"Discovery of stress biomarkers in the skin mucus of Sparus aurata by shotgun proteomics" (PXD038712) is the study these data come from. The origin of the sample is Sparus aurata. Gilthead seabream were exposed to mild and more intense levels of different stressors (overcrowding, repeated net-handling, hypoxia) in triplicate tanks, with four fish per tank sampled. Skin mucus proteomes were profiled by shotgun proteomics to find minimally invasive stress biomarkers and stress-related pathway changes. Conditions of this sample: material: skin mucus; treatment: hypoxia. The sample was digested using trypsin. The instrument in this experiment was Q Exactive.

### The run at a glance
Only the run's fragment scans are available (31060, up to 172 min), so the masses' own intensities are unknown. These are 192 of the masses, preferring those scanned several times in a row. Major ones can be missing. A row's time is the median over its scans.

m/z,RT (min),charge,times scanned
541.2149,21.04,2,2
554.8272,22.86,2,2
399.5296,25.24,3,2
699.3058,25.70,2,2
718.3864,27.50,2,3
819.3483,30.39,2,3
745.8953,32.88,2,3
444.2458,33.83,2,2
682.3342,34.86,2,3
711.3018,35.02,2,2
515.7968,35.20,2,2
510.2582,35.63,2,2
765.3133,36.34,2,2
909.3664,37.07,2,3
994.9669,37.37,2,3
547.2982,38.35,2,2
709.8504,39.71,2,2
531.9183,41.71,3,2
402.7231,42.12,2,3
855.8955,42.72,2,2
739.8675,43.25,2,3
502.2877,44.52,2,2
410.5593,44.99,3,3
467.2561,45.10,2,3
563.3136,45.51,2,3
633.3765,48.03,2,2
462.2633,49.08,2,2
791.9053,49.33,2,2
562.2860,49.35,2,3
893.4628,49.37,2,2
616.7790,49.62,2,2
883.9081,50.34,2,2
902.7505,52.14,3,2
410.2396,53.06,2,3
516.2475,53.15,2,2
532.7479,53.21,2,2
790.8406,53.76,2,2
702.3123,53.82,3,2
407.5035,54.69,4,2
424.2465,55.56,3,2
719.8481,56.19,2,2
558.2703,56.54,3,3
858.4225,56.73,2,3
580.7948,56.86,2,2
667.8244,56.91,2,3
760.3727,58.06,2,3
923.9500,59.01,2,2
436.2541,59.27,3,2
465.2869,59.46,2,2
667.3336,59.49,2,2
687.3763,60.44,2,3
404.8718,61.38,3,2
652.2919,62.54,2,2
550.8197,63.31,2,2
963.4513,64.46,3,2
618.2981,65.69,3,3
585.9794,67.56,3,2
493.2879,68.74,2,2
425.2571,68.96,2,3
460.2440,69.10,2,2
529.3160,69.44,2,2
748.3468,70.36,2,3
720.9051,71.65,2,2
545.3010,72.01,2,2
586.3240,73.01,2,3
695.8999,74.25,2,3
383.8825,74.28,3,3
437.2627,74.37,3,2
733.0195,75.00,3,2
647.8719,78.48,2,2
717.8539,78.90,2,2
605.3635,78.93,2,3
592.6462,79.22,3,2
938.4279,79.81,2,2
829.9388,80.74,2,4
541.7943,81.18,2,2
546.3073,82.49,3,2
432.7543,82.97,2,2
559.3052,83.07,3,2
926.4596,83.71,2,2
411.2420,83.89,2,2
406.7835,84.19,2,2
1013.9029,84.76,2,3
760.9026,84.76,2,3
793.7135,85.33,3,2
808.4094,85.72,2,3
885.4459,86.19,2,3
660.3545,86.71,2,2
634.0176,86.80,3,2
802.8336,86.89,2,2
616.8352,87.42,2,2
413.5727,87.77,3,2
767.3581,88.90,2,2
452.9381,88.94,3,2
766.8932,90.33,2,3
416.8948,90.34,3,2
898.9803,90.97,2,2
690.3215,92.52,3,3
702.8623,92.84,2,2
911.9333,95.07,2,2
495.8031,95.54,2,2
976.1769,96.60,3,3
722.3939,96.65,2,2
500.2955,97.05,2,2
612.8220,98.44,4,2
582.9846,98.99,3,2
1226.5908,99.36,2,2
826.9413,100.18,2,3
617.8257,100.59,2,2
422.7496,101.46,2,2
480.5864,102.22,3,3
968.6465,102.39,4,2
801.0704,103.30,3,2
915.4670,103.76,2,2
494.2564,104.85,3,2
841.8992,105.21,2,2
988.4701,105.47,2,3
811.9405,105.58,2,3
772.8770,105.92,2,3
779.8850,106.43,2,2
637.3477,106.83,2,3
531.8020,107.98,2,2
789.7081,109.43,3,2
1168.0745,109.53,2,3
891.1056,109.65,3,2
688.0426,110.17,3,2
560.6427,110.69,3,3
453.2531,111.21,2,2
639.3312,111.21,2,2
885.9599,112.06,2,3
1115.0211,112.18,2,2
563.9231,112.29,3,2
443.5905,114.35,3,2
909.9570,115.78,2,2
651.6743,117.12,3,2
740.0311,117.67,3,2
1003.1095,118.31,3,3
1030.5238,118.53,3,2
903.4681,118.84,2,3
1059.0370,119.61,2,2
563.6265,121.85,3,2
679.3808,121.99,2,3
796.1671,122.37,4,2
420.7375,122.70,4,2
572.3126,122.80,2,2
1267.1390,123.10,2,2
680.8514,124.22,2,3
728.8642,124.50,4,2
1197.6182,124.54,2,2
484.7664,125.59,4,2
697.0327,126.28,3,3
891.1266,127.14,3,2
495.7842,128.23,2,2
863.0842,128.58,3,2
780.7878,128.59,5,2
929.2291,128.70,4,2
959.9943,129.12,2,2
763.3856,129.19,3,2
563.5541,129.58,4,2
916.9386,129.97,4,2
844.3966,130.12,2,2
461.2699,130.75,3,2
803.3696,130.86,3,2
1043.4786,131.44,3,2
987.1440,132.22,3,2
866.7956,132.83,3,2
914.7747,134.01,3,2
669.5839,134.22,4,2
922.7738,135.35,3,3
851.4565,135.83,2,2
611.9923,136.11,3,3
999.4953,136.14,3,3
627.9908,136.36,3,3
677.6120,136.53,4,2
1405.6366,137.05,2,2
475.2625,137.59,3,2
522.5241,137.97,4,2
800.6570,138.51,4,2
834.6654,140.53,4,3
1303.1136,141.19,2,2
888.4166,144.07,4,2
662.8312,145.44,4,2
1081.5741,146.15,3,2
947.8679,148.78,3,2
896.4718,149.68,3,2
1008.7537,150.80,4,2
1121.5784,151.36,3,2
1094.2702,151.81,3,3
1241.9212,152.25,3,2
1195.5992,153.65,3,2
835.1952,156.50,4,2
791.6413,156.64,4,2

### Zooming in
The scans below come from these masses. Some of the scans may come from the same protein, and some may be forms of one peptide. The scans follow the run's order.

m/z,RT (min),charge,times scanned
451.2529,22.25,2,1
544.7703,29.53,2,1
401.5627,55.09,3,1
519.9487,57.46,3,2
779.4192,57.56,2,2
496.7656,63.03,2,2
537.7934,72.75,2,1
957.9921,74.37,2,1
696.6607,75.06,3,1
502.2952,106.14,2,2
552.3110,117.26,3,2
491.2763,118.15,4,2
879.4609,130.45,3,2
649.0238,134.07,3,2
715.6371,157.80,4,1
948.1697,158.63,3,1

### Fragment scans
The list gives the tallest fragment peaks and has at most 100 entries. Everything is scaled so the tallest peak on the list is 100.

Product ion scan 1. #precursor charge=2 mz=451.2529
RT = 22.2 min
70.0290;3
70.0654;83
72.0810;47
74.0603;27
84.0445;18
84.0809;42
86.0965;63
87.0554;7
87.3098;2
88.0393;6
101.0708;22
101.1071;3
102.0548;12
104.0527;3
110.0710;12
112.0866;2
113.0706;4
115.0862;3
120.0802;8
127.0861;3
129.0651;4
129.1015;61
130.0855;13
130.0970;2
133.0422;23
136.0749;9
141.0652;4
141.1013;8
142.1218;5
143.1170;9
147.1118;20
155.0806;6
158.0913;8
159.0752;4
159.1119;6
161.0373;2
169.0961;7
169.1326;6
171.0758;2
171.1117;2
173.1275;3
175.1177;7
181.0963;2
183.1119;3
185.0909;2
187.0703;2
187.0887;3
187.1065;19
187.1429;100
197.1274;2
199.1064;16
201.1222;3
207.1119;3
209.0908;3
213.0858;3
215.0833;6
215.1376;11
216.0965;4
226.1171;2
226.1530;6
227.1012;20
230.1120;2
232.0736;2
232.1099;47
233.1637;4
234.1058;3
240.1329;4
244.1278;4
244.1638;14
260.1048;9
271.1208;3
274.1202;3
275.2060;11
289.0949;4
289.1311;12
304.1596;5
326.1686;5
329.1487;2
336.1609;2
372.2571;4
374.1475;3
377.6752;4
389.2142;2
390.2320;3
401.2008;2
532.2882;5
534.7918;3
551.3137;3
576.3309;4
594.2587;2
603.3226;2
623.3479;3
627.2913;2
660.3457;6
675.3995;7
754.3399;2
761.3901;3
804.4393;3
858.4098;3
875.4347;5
Proposed peptide: PEVSVDKK
Posterior probability: 70%
Could also be: n/a
Fragment ions:
y1 +K: 147.11
y2 +K: 275.21
y3 +D: 390.23
y5 +SV: 576.33
y6 +V: 675.40
y7 +E: 804.44
b2 +PE: 227.10
b3 +V: 326.17
b6 +SVD: 627.29
y1-H2O: 129.10
y1-NH3: 130.09
b2-H2O: 209.09
a2: 199.11
int(VSVD): 401.20
immonium P: 70.07
immonium V: 72.08
immonium E-H2O: 84.04
immonium K-NH3: 84.08
immonium D: 88.04
immonium K: 101.11
immonium E: 102.05

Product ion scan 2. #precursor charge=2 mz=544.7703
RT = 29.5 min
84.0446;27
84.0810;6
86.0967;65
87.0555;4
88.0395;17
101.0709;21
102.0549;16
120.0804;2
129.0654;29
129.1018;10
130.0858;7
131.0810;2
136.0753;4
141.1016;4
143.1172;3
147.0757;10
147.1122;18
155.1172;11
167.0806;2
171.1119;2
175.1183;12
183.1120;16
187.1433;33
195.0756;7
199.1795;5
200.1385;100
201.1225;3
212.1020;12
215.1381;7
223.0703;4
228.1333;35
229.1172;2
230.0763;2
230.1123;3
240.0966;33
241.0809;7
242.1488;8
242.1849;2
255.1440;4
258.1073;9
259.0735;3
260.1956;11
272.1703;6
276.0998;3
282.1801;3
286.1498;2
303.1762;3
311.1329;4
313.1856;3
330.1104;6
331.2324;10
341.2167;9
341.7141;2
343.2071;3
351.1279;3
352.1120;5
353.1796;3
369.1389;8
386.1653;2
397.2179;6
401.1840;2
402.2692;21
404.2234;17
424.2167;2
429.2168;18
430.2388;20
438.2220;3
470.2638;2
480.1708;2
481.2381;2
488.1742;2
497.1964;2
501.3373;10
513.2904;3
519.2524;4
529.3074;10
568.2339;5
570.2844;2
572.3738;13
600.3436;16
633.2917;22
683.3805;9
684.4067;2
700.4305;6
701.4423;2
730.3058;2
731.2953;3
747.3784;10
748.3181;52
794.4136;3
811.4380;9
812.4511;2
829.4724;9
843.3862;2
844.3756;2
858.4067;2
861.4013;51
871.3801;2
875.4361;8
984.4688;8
Proposed peptide: NLIDNDTQR
Posterior probability: 99%
Could also be: n/a
Fragment ions:
y1 +R: 175.12
y2 +Q: 303.18
y3 +T: 404.22
y4 +D: 519.25
y5 +N: 633.29
y6 +D: 748.32
y7 +I: 861.40
b2 +NL: 228.13
b3 +I: 341.22
b5 +DN: 570.28
y2-NH3: 286.15
y6-H2O: 730.31
y6-NH3: 731.30
y7-H2O: 843.39
y7-NH3: 844.38
a1: 87.06
a2: 200.14
immonium Q-NH3: 84.04
immonium L/I: 86.10
immonium D: 88.04
immonium Q: 101.07
Likely co-fragmented peptide: EQEQAVAALK/2 at m/z 543.79, with y1 147.11, b2 258.11, y2 260.20, y3 331.23, y4 402.27, y5 501.34, y6 572.37, y7 700.43, y8 829.47

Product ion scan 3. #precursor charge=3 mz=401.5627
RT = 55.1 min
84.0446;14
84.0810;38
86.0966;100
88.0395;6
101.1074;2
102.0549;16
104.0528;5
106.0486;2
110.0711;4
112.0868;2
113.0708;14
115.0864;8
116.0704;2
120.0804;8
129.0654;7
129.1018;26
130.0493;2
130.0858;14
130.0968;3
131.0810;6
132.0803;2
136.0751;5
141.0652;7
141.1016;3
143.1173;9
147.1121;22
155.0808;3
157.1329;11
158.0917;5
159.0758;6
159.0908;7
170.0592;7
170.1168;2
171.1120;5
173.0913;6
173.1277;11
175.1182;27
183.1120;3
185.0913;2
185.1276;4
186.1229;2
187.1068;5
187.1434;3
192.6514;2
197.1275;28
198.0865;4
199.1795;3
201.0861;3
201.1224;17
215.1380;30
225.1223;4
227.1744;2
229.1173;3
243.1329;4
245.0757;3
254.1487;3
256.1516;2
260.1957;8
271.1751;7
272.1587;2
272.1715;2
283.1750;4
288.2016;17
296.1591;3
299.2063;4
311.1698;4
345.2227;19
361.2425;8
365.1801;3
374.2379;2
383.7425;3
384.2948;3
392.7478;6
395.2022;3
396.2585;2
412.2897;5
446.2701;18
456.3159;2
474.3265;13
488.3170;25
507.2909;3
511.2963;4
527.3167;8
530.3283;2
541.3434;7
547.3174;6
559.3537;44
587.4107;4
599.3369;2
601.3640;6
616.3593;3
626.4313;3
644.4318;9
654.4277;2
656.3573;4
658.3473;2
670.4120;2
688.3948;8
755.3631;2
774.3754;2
Proposed peptide: KGLIDETTGLR
Posterior probability: 99%
Could also be: n/a
Fragment ions:
y1 +R: 175.12
y2 +L: 288.20
y3 +G: 345.22
y4 +T: 446.27
y5 +T: 547.32
b2 +KG: 186.12
b3 +L: 299.21
b4 +I: 412.29
b5 +D: 527.32
b6 +E: 656.36
y1-NH3: 158.09
y2-NH3: 271.18
y6-H2O: 658.35
b3-H2O^2: 141.10
a1: 101.11
a4: 384.29
int(TGL-H2O): 254.15
int(TGL): 272.16
immonium E-H2O: 84.04
immonium K-NH3: 84.08
immonium L/I: 86.10
immonium D: 88.04
immonium E: 102.05
immonium R-NH3: 112.09

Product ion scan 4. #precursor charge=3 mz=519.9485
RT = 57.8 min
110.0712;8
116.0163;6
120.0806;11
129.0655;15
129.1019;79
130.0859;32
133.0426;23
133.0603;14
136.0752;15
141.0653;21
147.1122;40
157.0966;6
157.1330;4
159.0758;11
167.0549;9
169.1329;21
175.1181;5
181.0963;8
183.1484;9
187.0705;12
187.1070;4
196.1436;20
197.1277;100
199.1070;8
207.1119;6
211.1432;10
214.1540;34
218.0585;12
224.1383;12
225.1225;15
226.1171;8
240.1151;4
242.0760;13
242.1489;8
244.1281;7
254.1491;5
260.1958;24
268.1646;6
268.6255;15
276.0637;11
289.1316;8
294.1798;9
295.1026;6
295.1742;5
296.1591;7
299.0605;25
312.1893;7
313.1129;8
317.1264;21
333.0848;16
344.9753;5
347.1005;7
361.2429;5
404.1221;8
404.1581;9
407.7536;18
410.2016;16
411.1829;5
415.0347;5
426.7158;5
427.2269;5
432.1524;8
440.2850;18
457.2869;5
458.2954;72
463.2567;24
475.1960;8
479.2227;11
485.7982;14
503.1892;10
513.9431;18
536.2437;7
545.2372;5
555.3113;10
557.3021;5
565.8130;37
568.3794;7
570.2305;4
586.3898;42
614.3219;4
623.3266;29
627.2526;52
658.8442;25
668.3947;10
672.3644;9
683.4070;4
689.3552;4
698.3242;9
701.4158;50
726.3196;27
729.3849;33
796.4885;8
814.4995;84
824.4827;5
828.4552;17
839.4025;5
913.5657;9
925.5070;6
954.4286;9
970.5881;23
Proposed peptide: QLADC[Carbamidomethyl]GVLDKPTLK
Posterior probability: 99%
Could also be: n/a
Fragment ions:
y1 +K: 147.11
y2 +L: 260.20
y3 +T: 361.24
y4 +P: 458.30
y5 +K: 586.39
y6 +D: 701.42
y7 +L: 814.50
y7^2: 407.75
y8 +V: 913.57
y8^2: 457.29
y9 +G: 970.59
y9^2: 485.80
y10^2 +C[Carbamidomethyl]: 565.81
y11^2 +D: 623.33
y12^2 +A: 658.84
b2 +QL: 242.15
y1-H2O: 129.10
y1-NH3: 130.09
y4-H2O: 440.29
y5-H2O: 568.38
y6-H2O: 683.41
y7-H2O: 796.49
y10-NH3^2: 557.30
y11-H2O^2: 614.32
b2-H2O: 224.14
b2-NH3: 225.12
b3-H2O: 295.17
b3-NH3: 296.16
b4-H2O: 410.20
b4-NH3: 411.18
b5-H2O: 570.23
b6-H2O: 627.25
b7-H2O: 726.32
b8-H2O: 839.40
b9-H2O: 954.43
a2: 214.15
parent-H2O^3: 513.94
int(GV): 157.10
int(AD-CO): 159.08
int(PT-H2O): 181.10
int(AD): 187.07
int(PT): 199.11
int(C[Carbamidomethyl]G): 218.06
int(DK): 244.13
int(DC[Carbamidomethyl]): 276.06
int(PTL-H2O): 294.18
int(PTL): 312.19
int(C[Carbamidomethyl]GV): 317.13
int(DC[Carbamidomethyl]G): 333.08
int(ADC[Carbamidomethyl]): 347.10
int(ADC[Carbamidomethyl]G): 404.12
int(DC[Carbamidomethyl]GV): 432.15
immonium C(cam): 133.04

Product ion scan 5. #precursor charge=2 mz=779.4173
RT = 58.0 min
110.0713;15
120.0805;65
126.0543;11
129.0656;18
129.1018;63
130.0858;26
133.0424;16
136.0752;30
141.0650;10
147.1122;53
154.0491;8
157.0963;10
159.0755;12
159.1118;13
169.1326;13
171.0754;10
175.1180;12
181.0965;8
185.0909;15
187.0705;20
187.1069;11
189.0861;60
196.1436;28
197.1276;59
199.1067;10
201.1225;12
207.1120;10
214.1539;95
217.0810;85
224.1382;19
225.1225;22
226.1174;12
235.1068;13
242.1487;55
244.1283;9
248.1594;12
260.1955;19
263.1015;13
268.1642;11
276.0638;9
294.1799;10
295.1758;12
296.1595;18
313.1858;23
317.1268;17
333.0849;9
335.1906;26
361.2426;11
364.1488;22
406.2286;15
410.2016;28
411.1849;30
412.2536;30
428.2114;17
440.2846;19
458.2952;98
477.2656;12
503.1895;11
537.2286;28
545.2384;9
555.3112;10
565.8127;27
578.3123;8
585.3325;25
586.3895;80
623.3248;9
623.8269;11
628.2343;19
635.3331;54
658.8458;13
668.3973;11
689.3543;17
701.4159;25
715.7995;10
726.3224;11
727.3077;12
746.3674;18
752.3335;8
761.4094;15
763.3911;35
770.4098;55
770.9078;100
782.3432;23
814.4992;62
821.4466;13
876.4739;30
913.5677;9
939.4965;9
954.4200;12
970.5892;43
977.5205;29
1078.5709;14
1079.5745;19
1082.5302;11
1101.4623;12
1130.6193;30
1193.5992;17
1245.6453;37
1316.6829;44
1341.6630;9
The same neutral mass as scan 4, in a different charge state and at about the same time. The peaks in common include scan 4's y5, y6, y7, y8, y9, y10^2, y11^2 and y12^2.
Proposed peptide: QLADC[Carbamidomethyl]GVLDKPTLK
Posterior probability: 99%
Could also be: n/a
Fragment ions:
y1 +K: 147.11
y2 +L: 260.20
y3 +T: 361.24
y4 +P: 458.30
y5 +K: 586.39
y6 +D: 701.42
y7 +L: 814.50
y8 +V: 913.57
y9 +G: 970.59
y10 +C[Carbamidomethyl]: 1130.62
y10^2: 565.81
y11 +D: 1245.65
y11^2: 623.32
y12 +A: 1316.68
y12^2: 658.85
b2 +QL: 242.15
b3 +A: 313.19
b4 +D: 428.21
y1-H2O: 129.10
y1-NH3: 130.09
y4-H2O: 440.28
b2-H2O: 224.14
b2-NH3: 225.12
b3-H2O: 295.18
b3-NH3: 296.16
b4-H2O: 410.20
b4-NH3: 411.18
b6-NH3: 628.23
b7-H2O: 726.32
b7-NH3: 727.31
b10-H2O: 1082.53
a2: 214.15
parent-H2O^2: 770.41
parent-NH3^2: 770.91
int(GV): 157.10
int(AD-CO): 159.08
int(PT-H2O): 181.10
int(AD): 187.07
int(PT): 199.11
int(DK): 244.13
int(DC[Carbamidomethyl]): 276.06
int(C[Carbamidomethyl]GV): 317.13
int(DC[Carbamidomethyl]G): 333.08
immonium C(cam): 133.04
y11^2+i: 623.83

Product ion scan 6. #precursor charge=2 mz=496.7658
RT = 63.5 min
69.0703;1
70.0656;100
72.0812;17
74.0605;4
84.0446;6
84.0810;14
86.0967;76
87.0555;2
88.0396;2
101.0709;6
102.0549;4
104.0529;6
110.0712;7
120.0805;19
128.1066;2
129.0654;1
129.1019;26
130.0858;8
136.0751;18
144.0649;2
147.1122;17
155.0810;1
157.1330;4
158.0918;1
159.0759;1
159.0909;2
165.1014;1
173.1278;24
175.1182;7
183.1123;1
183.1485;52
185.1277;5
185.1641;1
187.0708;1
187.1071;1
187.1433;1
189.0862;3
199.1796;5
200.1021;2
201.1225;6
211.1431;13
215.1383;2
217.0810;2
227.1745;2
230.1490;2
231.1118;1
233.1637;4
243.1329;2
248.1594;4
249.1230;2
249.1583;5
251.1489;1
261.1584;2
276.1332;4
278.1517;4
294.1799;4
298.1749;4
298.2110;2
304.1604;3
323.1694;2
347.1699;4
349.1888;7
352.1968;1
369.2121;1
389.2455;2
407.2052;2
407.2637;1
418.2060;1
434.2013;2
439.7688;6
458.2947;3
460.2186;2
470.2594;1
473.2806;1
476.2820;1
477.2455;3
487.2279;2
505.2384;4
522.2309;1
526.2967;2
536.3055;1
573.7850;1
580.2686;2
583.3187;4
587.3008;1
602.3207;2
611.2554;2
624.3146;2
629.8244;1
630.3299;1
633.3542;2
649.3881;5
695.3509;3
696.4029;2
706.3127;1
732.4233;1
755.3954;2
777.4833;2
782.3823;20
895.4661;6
Proposed peptide: PLSAFQAMK
Posterior probability: 99%
Could also be: n/a
Fragment ions:
y1 +K: 147.11
y2 +M: 278.15
y3 +A: 349.19
y4 +Q: 477.25
y5 +F: 624.31
y6 +A: 695.35
y7 +S: 782.38
y8 +L: 895.47
b2 +PL: 211.14
b3 +S: 298.17
b4 +A: 369.21
y1-H2O: 129.10
y1-NH3: 130.09
y4-NH3: 460.22
a2: 183.15
int(SA): 159.08
int(LS-CO): 173.13
int(LS-H2O): 183.11
int(QA): 200.10
int(LS): 201.12
int(FQ): 276.13
int(AFQ): 347.17
int(AFQA): 418.21
int(SAFQ): 434.20
immonium P: 70.07
immonium Q-NH3: 84.04
immonium K-NH3: 84.08
immonium L/I: 86.10
immonium Q: 101.07
immonium M: 104.05
immonium F: 120.08

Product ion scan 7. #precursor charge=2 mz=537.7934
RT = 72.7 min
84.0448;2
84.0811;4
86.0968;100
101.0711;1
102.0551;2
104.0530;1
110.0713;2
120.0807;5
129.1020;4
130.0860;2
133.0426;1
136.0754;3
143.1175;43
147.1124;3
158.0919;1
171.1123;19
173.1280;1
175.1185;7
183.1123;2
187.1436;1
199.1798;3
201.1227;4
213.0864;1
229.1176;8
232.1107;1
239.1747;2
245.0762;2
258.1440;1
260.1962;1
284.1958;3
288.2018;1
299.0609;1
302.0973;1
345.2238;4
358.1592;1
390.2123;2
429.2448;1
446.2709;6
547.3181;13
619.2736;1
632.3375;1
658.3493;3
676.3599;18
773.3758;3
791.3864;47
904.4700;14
Relative to scan 3, the neutral mass is about 128.09 Da lighter. The peaks in common include scan 3's y1, y2, y3, y4 and y5. Shifted by that mass: that scan's b3 to 171.11 (b2 here), b4 to 284.20 (b3 here).
Proposed peptide: GLIDETTGLR
Posterior probability: 99%
Could also be: n/a
Fragment ions:
y1 +R: 175.12
y2 +L: 288.20
y3 +G: 345.22
y4 +T: 446.27
y5 +T: 547.32
y6 +E: 676.36
y7 +D: 791.39
y8 +I: 904.47
b2 +GL: 171.11
b3 +I: 284.20
y1-NH3: 158.09
y4-NH3: 429.24
y6-H2O: 658.35
y7-H2O: 773.38
a2: 143.12
int(ID-CO): 201.12
int(ID): 229.12
int(DE): 245.08
int(IDE): 358.16
immonium E-H2O: 84.04
immonium L/I: 86.10
immonium E: 102.06

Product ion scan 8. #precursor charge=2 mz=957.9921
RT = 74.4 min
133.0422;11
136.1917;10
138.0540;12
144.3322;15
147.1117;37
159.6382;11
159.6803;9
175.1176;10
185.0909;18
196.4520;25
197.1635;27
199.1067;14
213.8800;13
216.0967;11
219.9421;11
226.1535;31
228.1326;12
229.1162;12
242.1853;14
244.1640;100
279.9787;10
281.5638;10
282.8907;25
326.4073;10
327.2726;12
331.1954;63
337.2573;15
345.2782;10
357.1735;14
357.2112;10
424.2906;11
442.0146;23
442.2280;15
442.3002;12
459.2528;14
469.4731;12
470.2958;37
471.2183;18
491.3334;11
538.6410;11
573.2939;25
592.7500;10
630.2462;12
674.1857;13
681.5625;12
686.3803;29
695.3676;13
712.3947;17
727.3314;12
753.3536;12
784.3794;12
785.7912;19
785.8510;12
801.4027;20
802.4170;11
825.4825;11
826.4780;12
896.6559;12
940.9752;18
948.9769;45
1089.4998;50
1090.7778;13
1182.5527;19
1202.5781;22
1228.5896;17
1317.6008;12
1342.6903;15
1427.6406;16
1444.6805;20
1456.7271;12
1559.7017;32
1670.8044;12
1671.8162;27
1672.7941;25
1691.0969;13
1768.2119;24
Proposed peptide: KLLDQNLC[Carbamidomethyl]QDLNQSPK isolated at M+1
Posterior probability: 99%
Could also be: n/a
Fragment ions:
y1 +K: 147.11
y2 +P: 244.16
y3 +S: 331.20
y4 +Q: 459.25
y5 +N: 573.29
y6 +L: 686.38
y7 +D: 801.40
y9 +C[Carbamidomethyl]Q: 1089.50
y10 +L: 1202.58
y12 +QN: 1444.68
y13 +D: 1559.70
y14 +L: 1672.79
b2 +KL: 242.19
b4 +LD: 470.30
b6 +QN: 712.39
b7 +L: 825.48
b10 +C[Carbamidomethyl]QD: 1228.59
b14: 1670.80
y2-H2O: 226.15
y4-NH3: 442.23
y7-NH3: 784.38
y12-NH3: 1427.64
b3-H2O: 337.26
b6-NH3: 695.37
a3: 327.27
a4: 442.30
parent-NH3^2: 948.98
int(SP): 185.09
int(QS): 216.10
int(NL): 228.13
int(LD): 229.12
int(LDQ): 357.17
int(LDQN): 471.22
immonium C(cam): 133.04
b14+i: 1671.82

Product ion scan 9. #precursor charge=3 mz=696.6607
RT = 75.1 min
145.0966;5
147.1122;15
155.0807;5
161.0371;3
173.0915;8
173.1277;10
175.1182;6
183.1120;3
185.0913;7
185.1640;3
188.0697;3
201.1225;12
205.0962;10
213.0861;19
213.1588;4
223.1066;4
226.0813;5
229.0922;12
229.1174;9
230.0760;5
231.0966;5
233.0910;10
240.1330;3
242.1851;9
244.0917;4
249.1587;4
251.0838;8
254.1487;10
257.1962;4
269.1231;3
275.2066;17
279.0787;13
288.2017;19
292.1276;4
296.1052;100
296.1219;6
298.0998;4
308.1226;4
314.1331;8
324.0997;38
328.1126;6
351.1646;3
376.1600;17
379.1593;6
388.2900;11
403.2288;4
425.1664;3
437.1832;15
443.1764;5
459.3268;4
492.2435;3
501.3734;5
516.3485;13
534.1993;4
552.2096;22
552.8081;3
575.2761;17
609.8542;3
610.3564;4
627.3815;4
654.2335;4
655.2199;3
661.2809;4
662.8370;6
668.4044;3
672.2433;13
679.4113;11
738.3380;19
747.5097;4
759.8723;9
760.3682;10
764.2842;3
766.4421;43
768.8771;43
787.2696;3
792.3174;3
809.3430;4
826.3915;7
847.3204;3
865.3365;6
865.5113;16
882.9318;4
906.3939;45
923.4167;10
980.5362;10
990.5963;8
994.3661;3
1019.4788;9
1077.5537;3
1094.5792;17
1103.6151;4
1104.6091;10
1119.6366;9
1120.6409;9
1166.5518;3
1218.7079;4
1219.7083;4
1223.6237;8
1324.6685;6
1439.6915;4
Proposed peptide: C[Carbamidomethyl]YLDPDTENDVSYGALKK
Posterior probability: 99%
Could also be: n/a
Fragment ions:
y1 +K: 147.11
y2 +K: 275.21
y3 +L: 388.29
y4 +A: 459.33
y5 +G: 516.35
y6 +Y: 679.41
y7 +S: 766.44
y8 +V: 865.51
y9 +D: 980.54
y10 +N: 1094.58
y11 +E: 1223.62
y12 +T: 1324.67
y12^2: 662.84
y13 +D: 1439.69
y14^2 +P: 768.88
y15^2 +D: 826.39
y16^2 +L: 882.93
b2 +C[Carbamidomethyl]Y: 324.10
b3 +L: 437.18
b4 +D: 552.21
b6 +PD: 764.28
b7 +T: 865.34
y2-H2O: 257.20
y10-NH3: 1077.55
y14-H2O^2: 759.87
y14-NH3^2: 760.37
b4-H2O: 534.20
b7-H2O: 847.32
a2: 296.11
int(DP-CO): 185.09
int(LD-CO): 201.12
int(DP): 213.09
int(EN-H2O): 226.08
int(LD): 229.12
int(ND): 230.08
int(TE): 231.10
int(LK): 242.19
int(EN): 244.09
int(YGA): 292.13
int(PDT-H2O): 296.12
int(SYG): 308.12
int(PDT): 314.13
int(DPD): 328.11
int(SYGA): 379.16
int(PDTE): 443.18
int(PDTEND): 672.24

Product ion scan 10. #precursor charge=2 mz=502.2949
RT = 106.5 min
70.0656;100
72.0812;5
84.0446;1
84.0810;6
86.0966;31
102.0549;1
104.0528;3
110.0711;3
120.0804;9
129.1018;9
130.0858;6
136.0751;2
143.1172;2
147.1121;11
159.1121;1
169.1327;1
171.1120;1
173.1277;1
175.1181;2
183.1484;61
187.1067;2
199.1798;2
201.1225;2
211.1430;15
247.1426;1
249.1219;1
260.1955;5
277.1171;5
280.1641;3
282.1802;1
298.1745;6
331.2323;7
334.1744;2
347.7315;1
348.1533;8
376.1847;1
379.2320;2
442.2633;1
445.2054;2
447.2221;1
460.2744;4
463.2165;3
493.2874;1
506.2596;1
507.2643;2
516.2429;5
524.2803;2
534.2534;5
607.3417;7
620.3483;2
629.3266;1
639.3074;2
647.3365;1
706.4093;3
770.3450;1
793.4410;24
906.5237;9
Proposed peptide: PLSVFEALK
Posterior probability: 50%
Could also be: PLSVFEAIK - 50%
Fragment ions under the best match:
y1 +K: 147.11
y2 +L: 260.20
y3 +A: 331.23
y4 +E: 460.27
y5 +F: 607.34
y6 +V: 706.41
y7 +S: 793.44
y8 +L: 906.52
b2 +PL: 211.14
b3 +S: 298.17
y1-H2O: 129.10
y1-NH3: 130.09
y4-H2O: 442.26
b3-H2O: 280.16
b4-H2O: 379.23
a2: 183.15
parent-H2O^2: 493.29
int(SV-CO): 159.11
int(LS-CO): 173.13
int(SV): 187.11
int(LS): 201.12
int(VF): 247.14
int(FE-CO): 249.12
int(FE): 277.12
int(SVF): 334.17
int(FEA): 348.15
int(VFE): 376.18
int(VFEA): 447.22
int(SVFE): 463.22
immonium P: 70.07
immonium V: 72.08
immonium E-H2O: 84.04
immonium K-NH3: 84.08
immonium L/I: 86.10
immonium E: 102.05
immonium F: 120.08

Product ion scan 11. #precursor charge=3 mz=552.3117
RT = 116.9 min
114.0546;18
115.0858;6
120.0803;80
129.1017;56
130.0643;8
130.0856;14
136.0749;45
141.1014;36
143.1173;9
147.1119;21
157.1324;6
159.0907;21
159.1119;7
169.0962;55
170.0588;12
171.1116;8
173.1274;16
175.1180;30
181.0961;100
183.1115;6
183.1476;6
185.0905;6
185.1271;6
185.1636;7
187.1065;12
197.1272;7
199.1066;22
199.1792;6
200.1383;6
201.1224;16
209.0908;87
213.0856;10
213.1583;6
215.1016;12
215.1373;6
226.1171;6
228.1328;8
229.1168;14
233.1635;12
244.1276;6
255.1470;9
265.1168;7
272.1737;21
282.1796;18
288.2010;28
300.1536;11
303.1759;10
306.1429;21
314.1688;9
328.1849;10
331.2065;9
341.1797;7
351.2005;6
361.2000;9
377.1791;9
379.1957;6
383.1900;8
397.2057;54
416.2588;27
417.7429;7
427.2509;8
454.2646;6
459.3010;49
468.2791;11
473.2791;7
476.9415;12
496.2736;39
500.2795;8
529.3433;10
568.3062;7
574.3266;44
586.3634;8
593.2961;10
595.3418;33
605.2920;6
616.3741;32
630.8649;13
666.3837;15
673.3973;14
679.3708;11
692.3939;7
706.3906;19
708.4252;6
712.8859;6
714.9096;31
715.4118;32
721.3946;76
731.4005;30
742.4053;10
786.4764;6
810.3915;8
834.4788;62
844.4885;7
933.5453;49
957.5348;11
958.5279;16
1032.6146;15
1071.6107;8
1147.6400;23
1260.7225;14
Proposed peptide: EPPALDVVIFDGVRK
Posterior probability: 99%
Could also be: n/a
Fragment ions:
y1 +K: 147.11
y4 +GVR: 459.30
y5 +D: 574.33
y6 +F: 721.39
y6^2: 361.20
y7 +I: 834.48
y7^2: 417.74
y8 +V: 933.55
y9 +V: 1032.61
y10 +D: 1147.64
y11 +L: 1260.72
y11^2: 630.86
y12^2 +A: 666.38
y13^2 +P: 714.91
y13^3: 476.94
y1-H2O: 129.10
y1-NH3: 130.09
y13-NH3^2: 706.39
b2-H2O: 209.09
b3-H2O: 306.14
b4-H2O: 377.18
b6-H2O: 605.29
a2: 199.11
int(PAL): 282.18
int(ALD): 300.15
int(DVV): 314.17
int(LDV): 328.18
int(PALD): 397.21
int(LDVV): 427.25
int(PALDV): 496.27
int(PALDVV): 595.34
immonium F: 120.08
y13^2+i: 715.41

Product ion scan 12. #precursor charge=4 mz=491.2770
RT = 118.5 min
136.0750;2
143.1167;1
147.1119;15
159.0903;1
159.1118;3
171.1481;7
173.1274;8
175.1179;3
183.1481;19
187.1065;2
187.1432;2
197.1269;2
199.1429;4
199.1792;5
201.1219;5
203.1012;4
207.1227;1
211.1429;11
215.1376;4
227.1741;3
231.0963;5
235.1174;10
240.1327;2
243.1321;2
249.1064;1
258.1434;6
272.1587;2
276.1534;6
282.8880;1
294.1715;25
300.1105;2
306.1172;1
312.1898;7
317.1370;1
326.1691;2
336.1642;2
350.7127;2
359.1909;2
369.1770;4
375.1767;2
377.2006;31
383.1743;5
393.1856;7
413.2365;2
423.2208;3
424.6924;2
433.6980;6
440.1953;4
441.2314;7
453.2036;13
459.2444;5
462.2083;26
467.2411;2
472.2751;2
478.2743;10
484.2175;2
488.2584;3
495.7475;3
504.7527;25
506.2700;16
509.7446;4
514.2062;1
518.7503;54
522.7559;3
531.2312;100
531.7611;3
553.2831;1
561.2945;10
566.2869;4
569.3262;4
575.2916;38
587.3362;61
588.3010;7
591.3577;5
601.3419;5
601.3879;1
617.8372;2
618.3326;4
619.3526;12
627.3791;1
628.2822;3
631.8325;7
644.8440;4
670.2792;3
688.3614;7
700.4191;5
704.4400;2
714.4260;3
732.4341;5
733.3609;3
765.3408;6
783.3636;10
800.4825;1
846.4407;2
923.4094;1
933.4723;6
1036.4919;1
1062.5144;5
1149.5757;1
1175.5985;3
Proposed peptide: C[Carbamidomethyl]RVDPHTGLLLLPITEK
Posterior probability: 99%
Could also be: n/a
Fragment ions:
y1 +K: 147.11
y2 +E: 276.15
y3 +T: 377.20
y5 +PI: 587.34
y5^2: 294.17
y6 +L: 700.42
y6^2: 350.71
b2 +C[Carbamidomethyl]R: 317.14
b4 +VD: 531.23
b5 +P: 628.28
b6 +H: 765.34
b6^2: 383.17
b7^2 +T: 433.70
b8 +G: 923.41
b8^2: 462.21
b9 +L: 1036.49
b9^2: 518.75
b10 +L: 1149.58
b10^2: 575.29
b11^2 +L: 631.83
y2-H2O: 258.14
y3-H2O: 359.19
y4-H2O: 472.28
y5-H2O: 569.33
b2-NH3: 300.11
b4-NH3: 514.21
b7-H2O^2: 424.69
b8-H2O^2: 453.20
b9-H2O^2: 509.74
b10-H2O^2: 566.29
int(LP-CO): 183.15
int(IT-CO): 187.14
int(IT-H2O): 197.13
int(LL-CO): 199.18
int(TE-CO): 203.10
int(PH-CO): 207.12
int(LP): 211.14
int(IT): 215.14
int(LL): 227.17
int(TE): 231.10
int(PH): 235.12
int(TGL): 272.16
int(PIT): 312.19
int(PHT): 336.16
int(PHTG): 393.19
int(PITE): 441.23
int(PHTGL): 506.27
int(PHTGLL): 619.35
Likely co-fragmented peptide: VSILESLDKWER/3 at m/z 492.27, with y1 175.12, b2 187.11, y4 618.33, y5 733.36, y6 846.44, y7 933.47, y8 1062.51, y9 1175.60

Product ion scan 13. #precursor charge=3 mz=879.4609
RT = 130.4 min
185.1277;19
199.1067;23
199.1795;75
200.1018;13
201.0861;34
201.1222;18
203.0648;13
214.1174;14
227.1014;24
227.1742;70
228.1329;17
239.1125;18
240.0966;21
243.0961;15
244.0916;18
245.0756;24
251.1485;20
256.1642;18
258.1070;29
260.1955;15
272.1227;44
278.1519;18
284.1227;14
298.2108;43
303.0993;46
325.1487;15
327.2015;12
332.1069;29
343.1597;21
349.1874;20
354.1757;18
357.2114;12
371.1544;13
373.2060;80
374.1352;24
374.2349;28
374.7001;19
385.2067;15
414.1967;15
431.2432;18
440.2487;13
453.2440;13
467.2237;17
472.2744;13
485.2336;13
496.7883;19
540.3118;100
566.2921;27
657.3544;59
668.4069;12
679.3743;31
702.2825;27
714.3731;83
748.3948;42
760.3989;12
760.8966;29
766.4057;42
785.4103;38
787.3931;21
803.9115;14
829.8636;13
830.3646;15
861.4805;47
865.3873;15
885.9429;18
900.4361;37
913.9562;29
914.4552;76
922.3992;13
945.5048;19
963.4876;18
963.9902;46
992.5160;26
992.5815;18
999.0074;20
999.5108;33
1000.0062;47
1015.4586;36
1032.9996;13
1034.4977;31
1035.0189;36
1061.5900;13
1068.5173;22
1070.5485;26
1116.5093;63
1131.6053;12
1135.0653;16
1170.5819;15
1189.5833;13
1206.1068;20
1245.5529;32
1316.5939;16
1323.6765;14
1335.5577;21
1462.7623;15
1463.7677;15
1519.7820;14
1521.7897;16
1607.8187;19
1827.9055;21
Proposed peptide: LLAAEAAAVGYSGPGTSKPLSAFQAMK
Posterior probability: 90%
Could also be: n/a
Fragment ions:
y2 +MK: 278.15
y3 +A: 349.19
y9: 992.52
y14: 1462.76
y15 +G: 1519.78
y15^2: 760.40
y16^2 +S: 803.91
y18^2 +GY: 913.96
y19^2 +V: 963.49
y20^2 +A: 999.01
b2 +LL: 227.17
b3 +A: 298.21
a2: 199.18
y20^2+i: 999.51
y20^2+2i: 1000.01
y14+i: 1463.77

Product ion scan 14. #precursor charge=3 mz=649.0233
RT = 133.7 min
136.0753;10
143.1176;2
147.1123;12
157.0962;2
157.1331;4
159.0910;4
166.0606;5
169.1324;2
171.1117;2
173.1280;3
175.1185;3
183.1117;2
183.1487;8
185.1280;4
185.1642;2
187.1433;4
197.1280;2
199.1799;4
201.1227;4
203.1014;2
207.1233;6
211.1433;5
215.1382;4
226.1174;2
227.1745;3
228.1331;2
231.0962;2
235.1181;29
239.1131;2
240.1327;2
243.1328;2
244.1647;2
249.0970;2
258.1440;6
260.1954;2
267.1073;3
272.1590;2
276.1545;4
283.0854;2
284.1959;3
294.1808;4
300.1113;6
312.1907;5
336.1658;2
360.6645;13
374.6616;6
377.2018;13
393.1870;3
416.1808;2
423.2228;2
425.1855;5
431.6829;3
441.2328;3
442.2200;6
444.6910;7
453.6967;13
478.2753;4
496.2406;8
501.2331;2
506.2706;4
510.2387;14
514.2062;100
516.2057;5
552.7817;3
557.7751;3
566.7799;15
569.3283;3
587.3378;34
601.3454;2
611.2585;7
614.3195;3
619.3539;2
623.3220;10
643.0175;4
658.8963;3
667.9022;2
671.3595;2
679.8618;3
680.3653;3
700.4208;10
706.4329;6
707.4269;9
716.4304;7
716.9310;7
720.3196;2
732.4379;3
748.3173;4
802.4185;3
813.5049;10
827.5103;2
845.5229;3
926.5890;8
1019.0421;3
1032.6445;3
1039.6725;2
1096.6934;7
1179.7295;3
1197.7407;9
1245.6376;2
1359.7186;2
Compared with scan 12, the neutral mass is about 17.03 Da lighter. The peaks in common include scan 12's y1, y2, y3, y5 and y6. Shifted by that mass, divided by the ion's charge: that scan's b2 to 300.11, b4 to 514.21, b5 to 611.26, b6 to 748.32, b6^2 to 374.66.
Proposed peptide: C[Pyro-carbamidomethyl]RVDPHTGLLLLPITEK
Posterior probability: 75%
Could also be: n/a
Fragment ions:
y1 +K: 147.11
y2 +E: 276.15
y3 +T: 377.20
y5 +PI: 587.34
y6 +L: 700.42
y7 +L: 813.50
y8 +L: 926.59
y9 +L: 1039.67
y10 +G: 1096.69
y11 +T: 1197.74
y12^2 +H: 667.90
y13^2 +P: 716.43
b2 +C[Pyro-carbamidomethyl]R: 300.11
b4 +VD: 514.21
b5 +P: 611.26
b6 +H: 748.32
b6^2: 374.66
b7^2 +T: 425.19
b8^2 +G: 453.70
b9^2 +L: 510.24
b10^2 +L: 566.78
b11 +L: 1245.64
b11^2: 623.32
b12^2 +L: 679.86
y2-H2O: 258.14
y5-H2O: 569.33
y11-H2O: 1179.73
y12-H2O^2: 658.90
y13-H2O^2: 707.43
b2-NH3: 283.09
b7-H2O^2: 416.18
b8-H2O^2: 444.69
b9-H2O^2: 501.23
b10-H2O^2: 557.78
b11-H2O^2: 614.32
a6: 720.32
parent-H2O^3: 643.02
int(GL-CO): 143.12
int(GL): 171.11
int(LP-CO): 183.15
int(IT-CO): 187.14
int(IT-H2O): 197.13
int(LL-CO): 199.18
int(TE-CO): 203.10
int(PH-CO): 207.12
int(LP): 211.14
int(IT): 215.14
int(LL): 227.17
int(TE): 231.10
int(PH): 235.12
int(HT): 239.11
int(TGL): 272.16
int(GLL): 284.20
int(PIT-H2O): 294.18
int(PIT): 312.19
int(PHT): 336.17
int(PHTG): 393.19
int(PITE): 441.23
int(PHTGL): 506.27
int(PHTGLL): 619.35
b12^2+i: 680.37
y13^2+i: 716.93

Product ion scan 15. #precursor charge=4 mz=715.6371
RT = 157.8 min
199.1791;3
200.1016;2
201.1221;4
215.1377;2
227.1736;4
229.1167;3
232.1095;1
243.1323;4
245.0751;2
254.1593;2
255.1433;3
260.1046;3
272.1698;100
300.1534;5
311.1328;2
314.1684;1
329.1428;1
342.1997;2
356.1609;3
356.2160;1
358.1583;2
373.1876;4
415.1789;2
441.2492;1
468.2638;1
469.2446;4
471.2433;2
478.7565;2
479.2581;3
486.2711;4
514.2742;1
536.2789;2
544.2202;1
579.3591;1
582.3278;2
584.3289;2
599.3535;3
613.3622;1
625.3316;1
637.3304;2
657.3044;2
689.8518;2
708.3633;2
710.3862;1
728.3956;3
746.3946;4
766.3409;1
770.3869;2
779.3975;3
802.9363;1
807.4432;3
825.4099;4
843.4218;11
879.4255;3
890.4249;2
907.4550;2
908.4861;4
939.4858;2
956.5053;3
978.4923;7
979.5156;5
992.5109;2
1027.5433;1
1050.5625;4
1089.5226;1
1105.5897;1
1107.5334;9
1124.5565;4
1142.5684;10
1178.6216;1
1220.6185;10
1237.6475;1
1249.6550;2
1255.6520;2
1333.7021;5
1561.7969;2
Proposed peptide: QMLLLEDIADLLLEAQAATGHIIDPR
Posterior probability: 99%
Could also be: n/a
Fragment ions:
y2 +PR: 272.17
y5 +IID: 613.36
y7 +GH: 807.44
y8 +T: 908.49
y10 +AA: 1050.56
y11 +Q: 1178.62
y12 +A: 1249.66
y12^2: 625.33
y13^2 +E: 689.85
y14^2 +L: 746.39
y15^2 +L: 802.94
b2 +QM: 260.10
b3 +L: 373.19
b4 +L: 486.27
b5 +L: 599.35
b6 +E: 728.40
b7 +D: 843.42
b8 +I: 956.51
b9 +A: 1027.54
b10 +D: 1142.57
b11 +L: 1255.65
y2-H2O: 254.16
y2-NH3: 255.14
b3-NH3: 356.16
b4-H2O: 468.26
b4-NH3: 469.24
b5-NH3: 582.33
b6-H2O: 710.39
b7-H2O: 825.41
b8-NH3: 939.49
b10-H2O: 1124.56
b11-H2O: 1237.65
a2: 232.11
int(LL-CO): 199.18
int(AQ): 200.10
int(DI-CO): 201.12
int(LE-CO): 215.14
int(LL): 227.17
int(DI): 229.12
int(LE): 243.13
int(ED): 245.08
int(DIA): 300.15
int(EAQ-H2O): 311.13
int(LEA): 314.17
int(EAQ): 329.14
int(DLL): 342.20
int(LLE): 356.22
int(LED): 358.16
int(DIAD): 415.18
int(LLED): 471.24
int(HIID): 479.26

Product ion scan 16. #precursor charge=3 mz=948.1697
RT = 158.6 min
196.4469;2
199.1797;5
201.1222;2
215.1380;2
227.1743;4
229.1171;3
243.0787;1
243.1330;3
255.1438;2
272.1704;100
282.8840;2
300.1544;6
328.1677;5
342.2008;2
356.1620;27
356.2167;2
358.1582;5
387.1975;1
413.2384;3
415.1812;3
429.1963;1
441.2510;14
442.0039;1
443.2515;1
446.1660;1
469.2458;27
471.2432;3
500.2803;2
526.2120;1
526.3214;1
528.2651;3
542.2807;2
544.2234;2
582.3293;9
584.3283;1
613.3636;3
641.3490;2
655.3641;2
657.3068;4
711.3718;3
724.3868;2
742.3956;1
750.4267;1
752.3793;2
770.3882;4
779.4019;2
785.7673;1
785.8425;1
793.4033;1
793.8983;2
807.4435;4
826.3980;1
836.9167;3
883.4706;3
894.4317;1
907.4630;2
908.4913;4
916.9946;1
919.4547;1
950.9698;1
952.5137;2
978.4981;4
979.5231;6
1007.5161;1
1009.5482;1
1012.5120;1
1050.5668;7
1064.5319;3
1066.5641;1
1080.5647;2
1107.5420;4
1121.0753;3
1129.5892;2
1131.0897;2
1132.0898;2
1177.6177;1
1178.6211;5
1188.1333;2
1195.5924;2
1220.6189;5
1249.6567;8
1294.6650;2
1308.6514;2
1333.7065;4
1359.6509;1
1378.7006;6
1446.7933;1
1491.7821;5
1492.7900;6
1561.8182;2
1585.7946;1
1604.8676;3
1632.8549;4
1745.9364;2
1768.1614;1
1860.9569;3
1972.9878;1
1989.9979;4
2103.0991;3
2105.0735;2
Compared with scan 15, this peptide measures about 17.03 Da lighter. Recurring here: scan 15's y2, y5, y7, y8, y10, y11 and y12. Moved by the same mass: scan 15's b2 to 243.08, b3 to 356.16, b4 to 469.25, b5 to 582.33, b6 to 711.37.
Proposed peptide: [Gln->pyro-Glu]-QMLLLEDIADLLLEAQAATGHIIDPR
Posterior probability: 99%
Could also be: n/a
Fragment ions:
y2 +PR: 272.17
y3 +D: 387.20
y4 +I: 500.28
y5 +I: 613.36
y6 +H: 750.43
y7 +G: 807.44
y8 +T: 908.49
y9 +A: 979.52
y10 +A: 1050.57
y11 +Q: 1178.62
y12 +A: 1249.66
y13 +E: 1378.70
y14 +L: 1491.78
y15 +L: 1604.87
y17^2 +DL: 916.99
y18^2 +A: 952.51
y20^2 +DI: 1066.56
y21^2 +E: 1131.09
b2 +[Gln->pyro-Glu]-QM: 243.08
b3 +L: 356.16
b4 +L: 469.25
b5 +L: 582.33
b6 +E: 711.37
b7 +D: 826.40
y2-NH3: 255.14
b10-H2O: 1107.54
b11-H2O: 1220.62
b12-H2O: 1333.71
b13-H2O: 1446.79
a3: 328.17
a4: 441.25
int(LL-CO): 199.18
int(DI-CO): 201.12
int(LE-CO): 215.14
int(LL): 227.17
int(DI): 229.12
int(LE): 243.13
int(DIA): 300.15
int(DLL): 342.20
int(LLE): 356.22
int(LED): 358.16
int(IADL): 413.24
int(DIAD): 415.18
int(EDIA): 429.20
int(LLED): 471.24
y14+i: 1492.79
Likely co-fragmented peptide: DGNGFLINLIDSPGHVDFSSEVTAALR/3 at m/z 948.81, with y10 1080.56, y11 1195.59, y12 1294.67, y15 1585.79

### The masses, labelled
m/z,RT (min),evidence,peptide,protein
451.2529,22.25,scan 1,PEVSVDKK (uncertain),"Desmoplakin b (A0A671W225), if the peptide is right"
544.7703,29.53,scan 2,NLIDNDTQR,Desmoplakin b (A0A671W225)
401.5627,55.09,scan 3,KGLIDETTGLR,Desmoplakin b (A0A671W225)
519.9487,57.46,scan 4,QLADC[Carbamidomethyl]GVLDKPTLK,Desmoplakin b (A0A671W225)
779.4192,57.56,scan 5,QLADC[Carbamidomethyl]GVLDKPTLK,Desmoplakin b (A0A671W225)
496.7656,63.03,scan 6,PLSAFQAMK,Desmoplakin b (A0A671W225)
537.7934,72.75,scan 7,GLIDETTGLR,Desmoplakin b (A0A671W225)
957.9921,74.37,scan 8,KLLDQNLC[Carbamidomethyl]QDLNQSPK isolated at M+1,Desmoplakin b (A0A671W225)
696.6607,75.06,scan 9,C[Carbamidomethyl]YLDPDTENDVSYGALKK,Desmoplakin b (A0A671W225)
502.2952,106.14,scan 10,PLSVFEALK (I or L uncertain),Desmoplakin b (A0A671W225)
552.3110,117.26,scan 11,EPPALDVVIFDGVRK,Desmoplakin b (A0A671W225)
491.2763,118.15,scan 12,C[Carbamidomethyl]RVDPHTGLLLLPITEK,Desmoplakin b (A0A671W225)
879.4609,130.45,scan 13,LLAAEAAAVGYSGPGTSKPLSAFQAMK,Desmoplakin b (A0A671W225)
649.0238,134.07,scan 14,C[Pyro-carbamidomethyl]RVDPHTGLLLLPITEK (uncertain),"Desmoplakin b (A0A671W225), if the peptide is right"
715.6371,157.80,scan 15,QMLLLEDIADLLLEAQAATGHIIDPR,Desmoplakin b (A0A671W225)
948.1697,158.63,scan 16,[Gln->pyro-Glu]-QMLLLEDIADLLLEAQAATGHIIDPR,Desmoplakin b (A0A671W225)

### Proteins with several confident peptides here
- Scans 2, 3, 4, 5, 6, 7, 8, 9, 10, 11, 12, 13, 15 and 16: 12 peptides of Desmoplakin b (LOC115591463, A0A671W225). These scans cover residues 1439-1453, 1576-1602, 1642-1650, 1677-1693, 1712-1725, 1770-1795, 1837-1856 and 1885-1918 of its 4676 residues. Scans 1 and 14 may belong here too.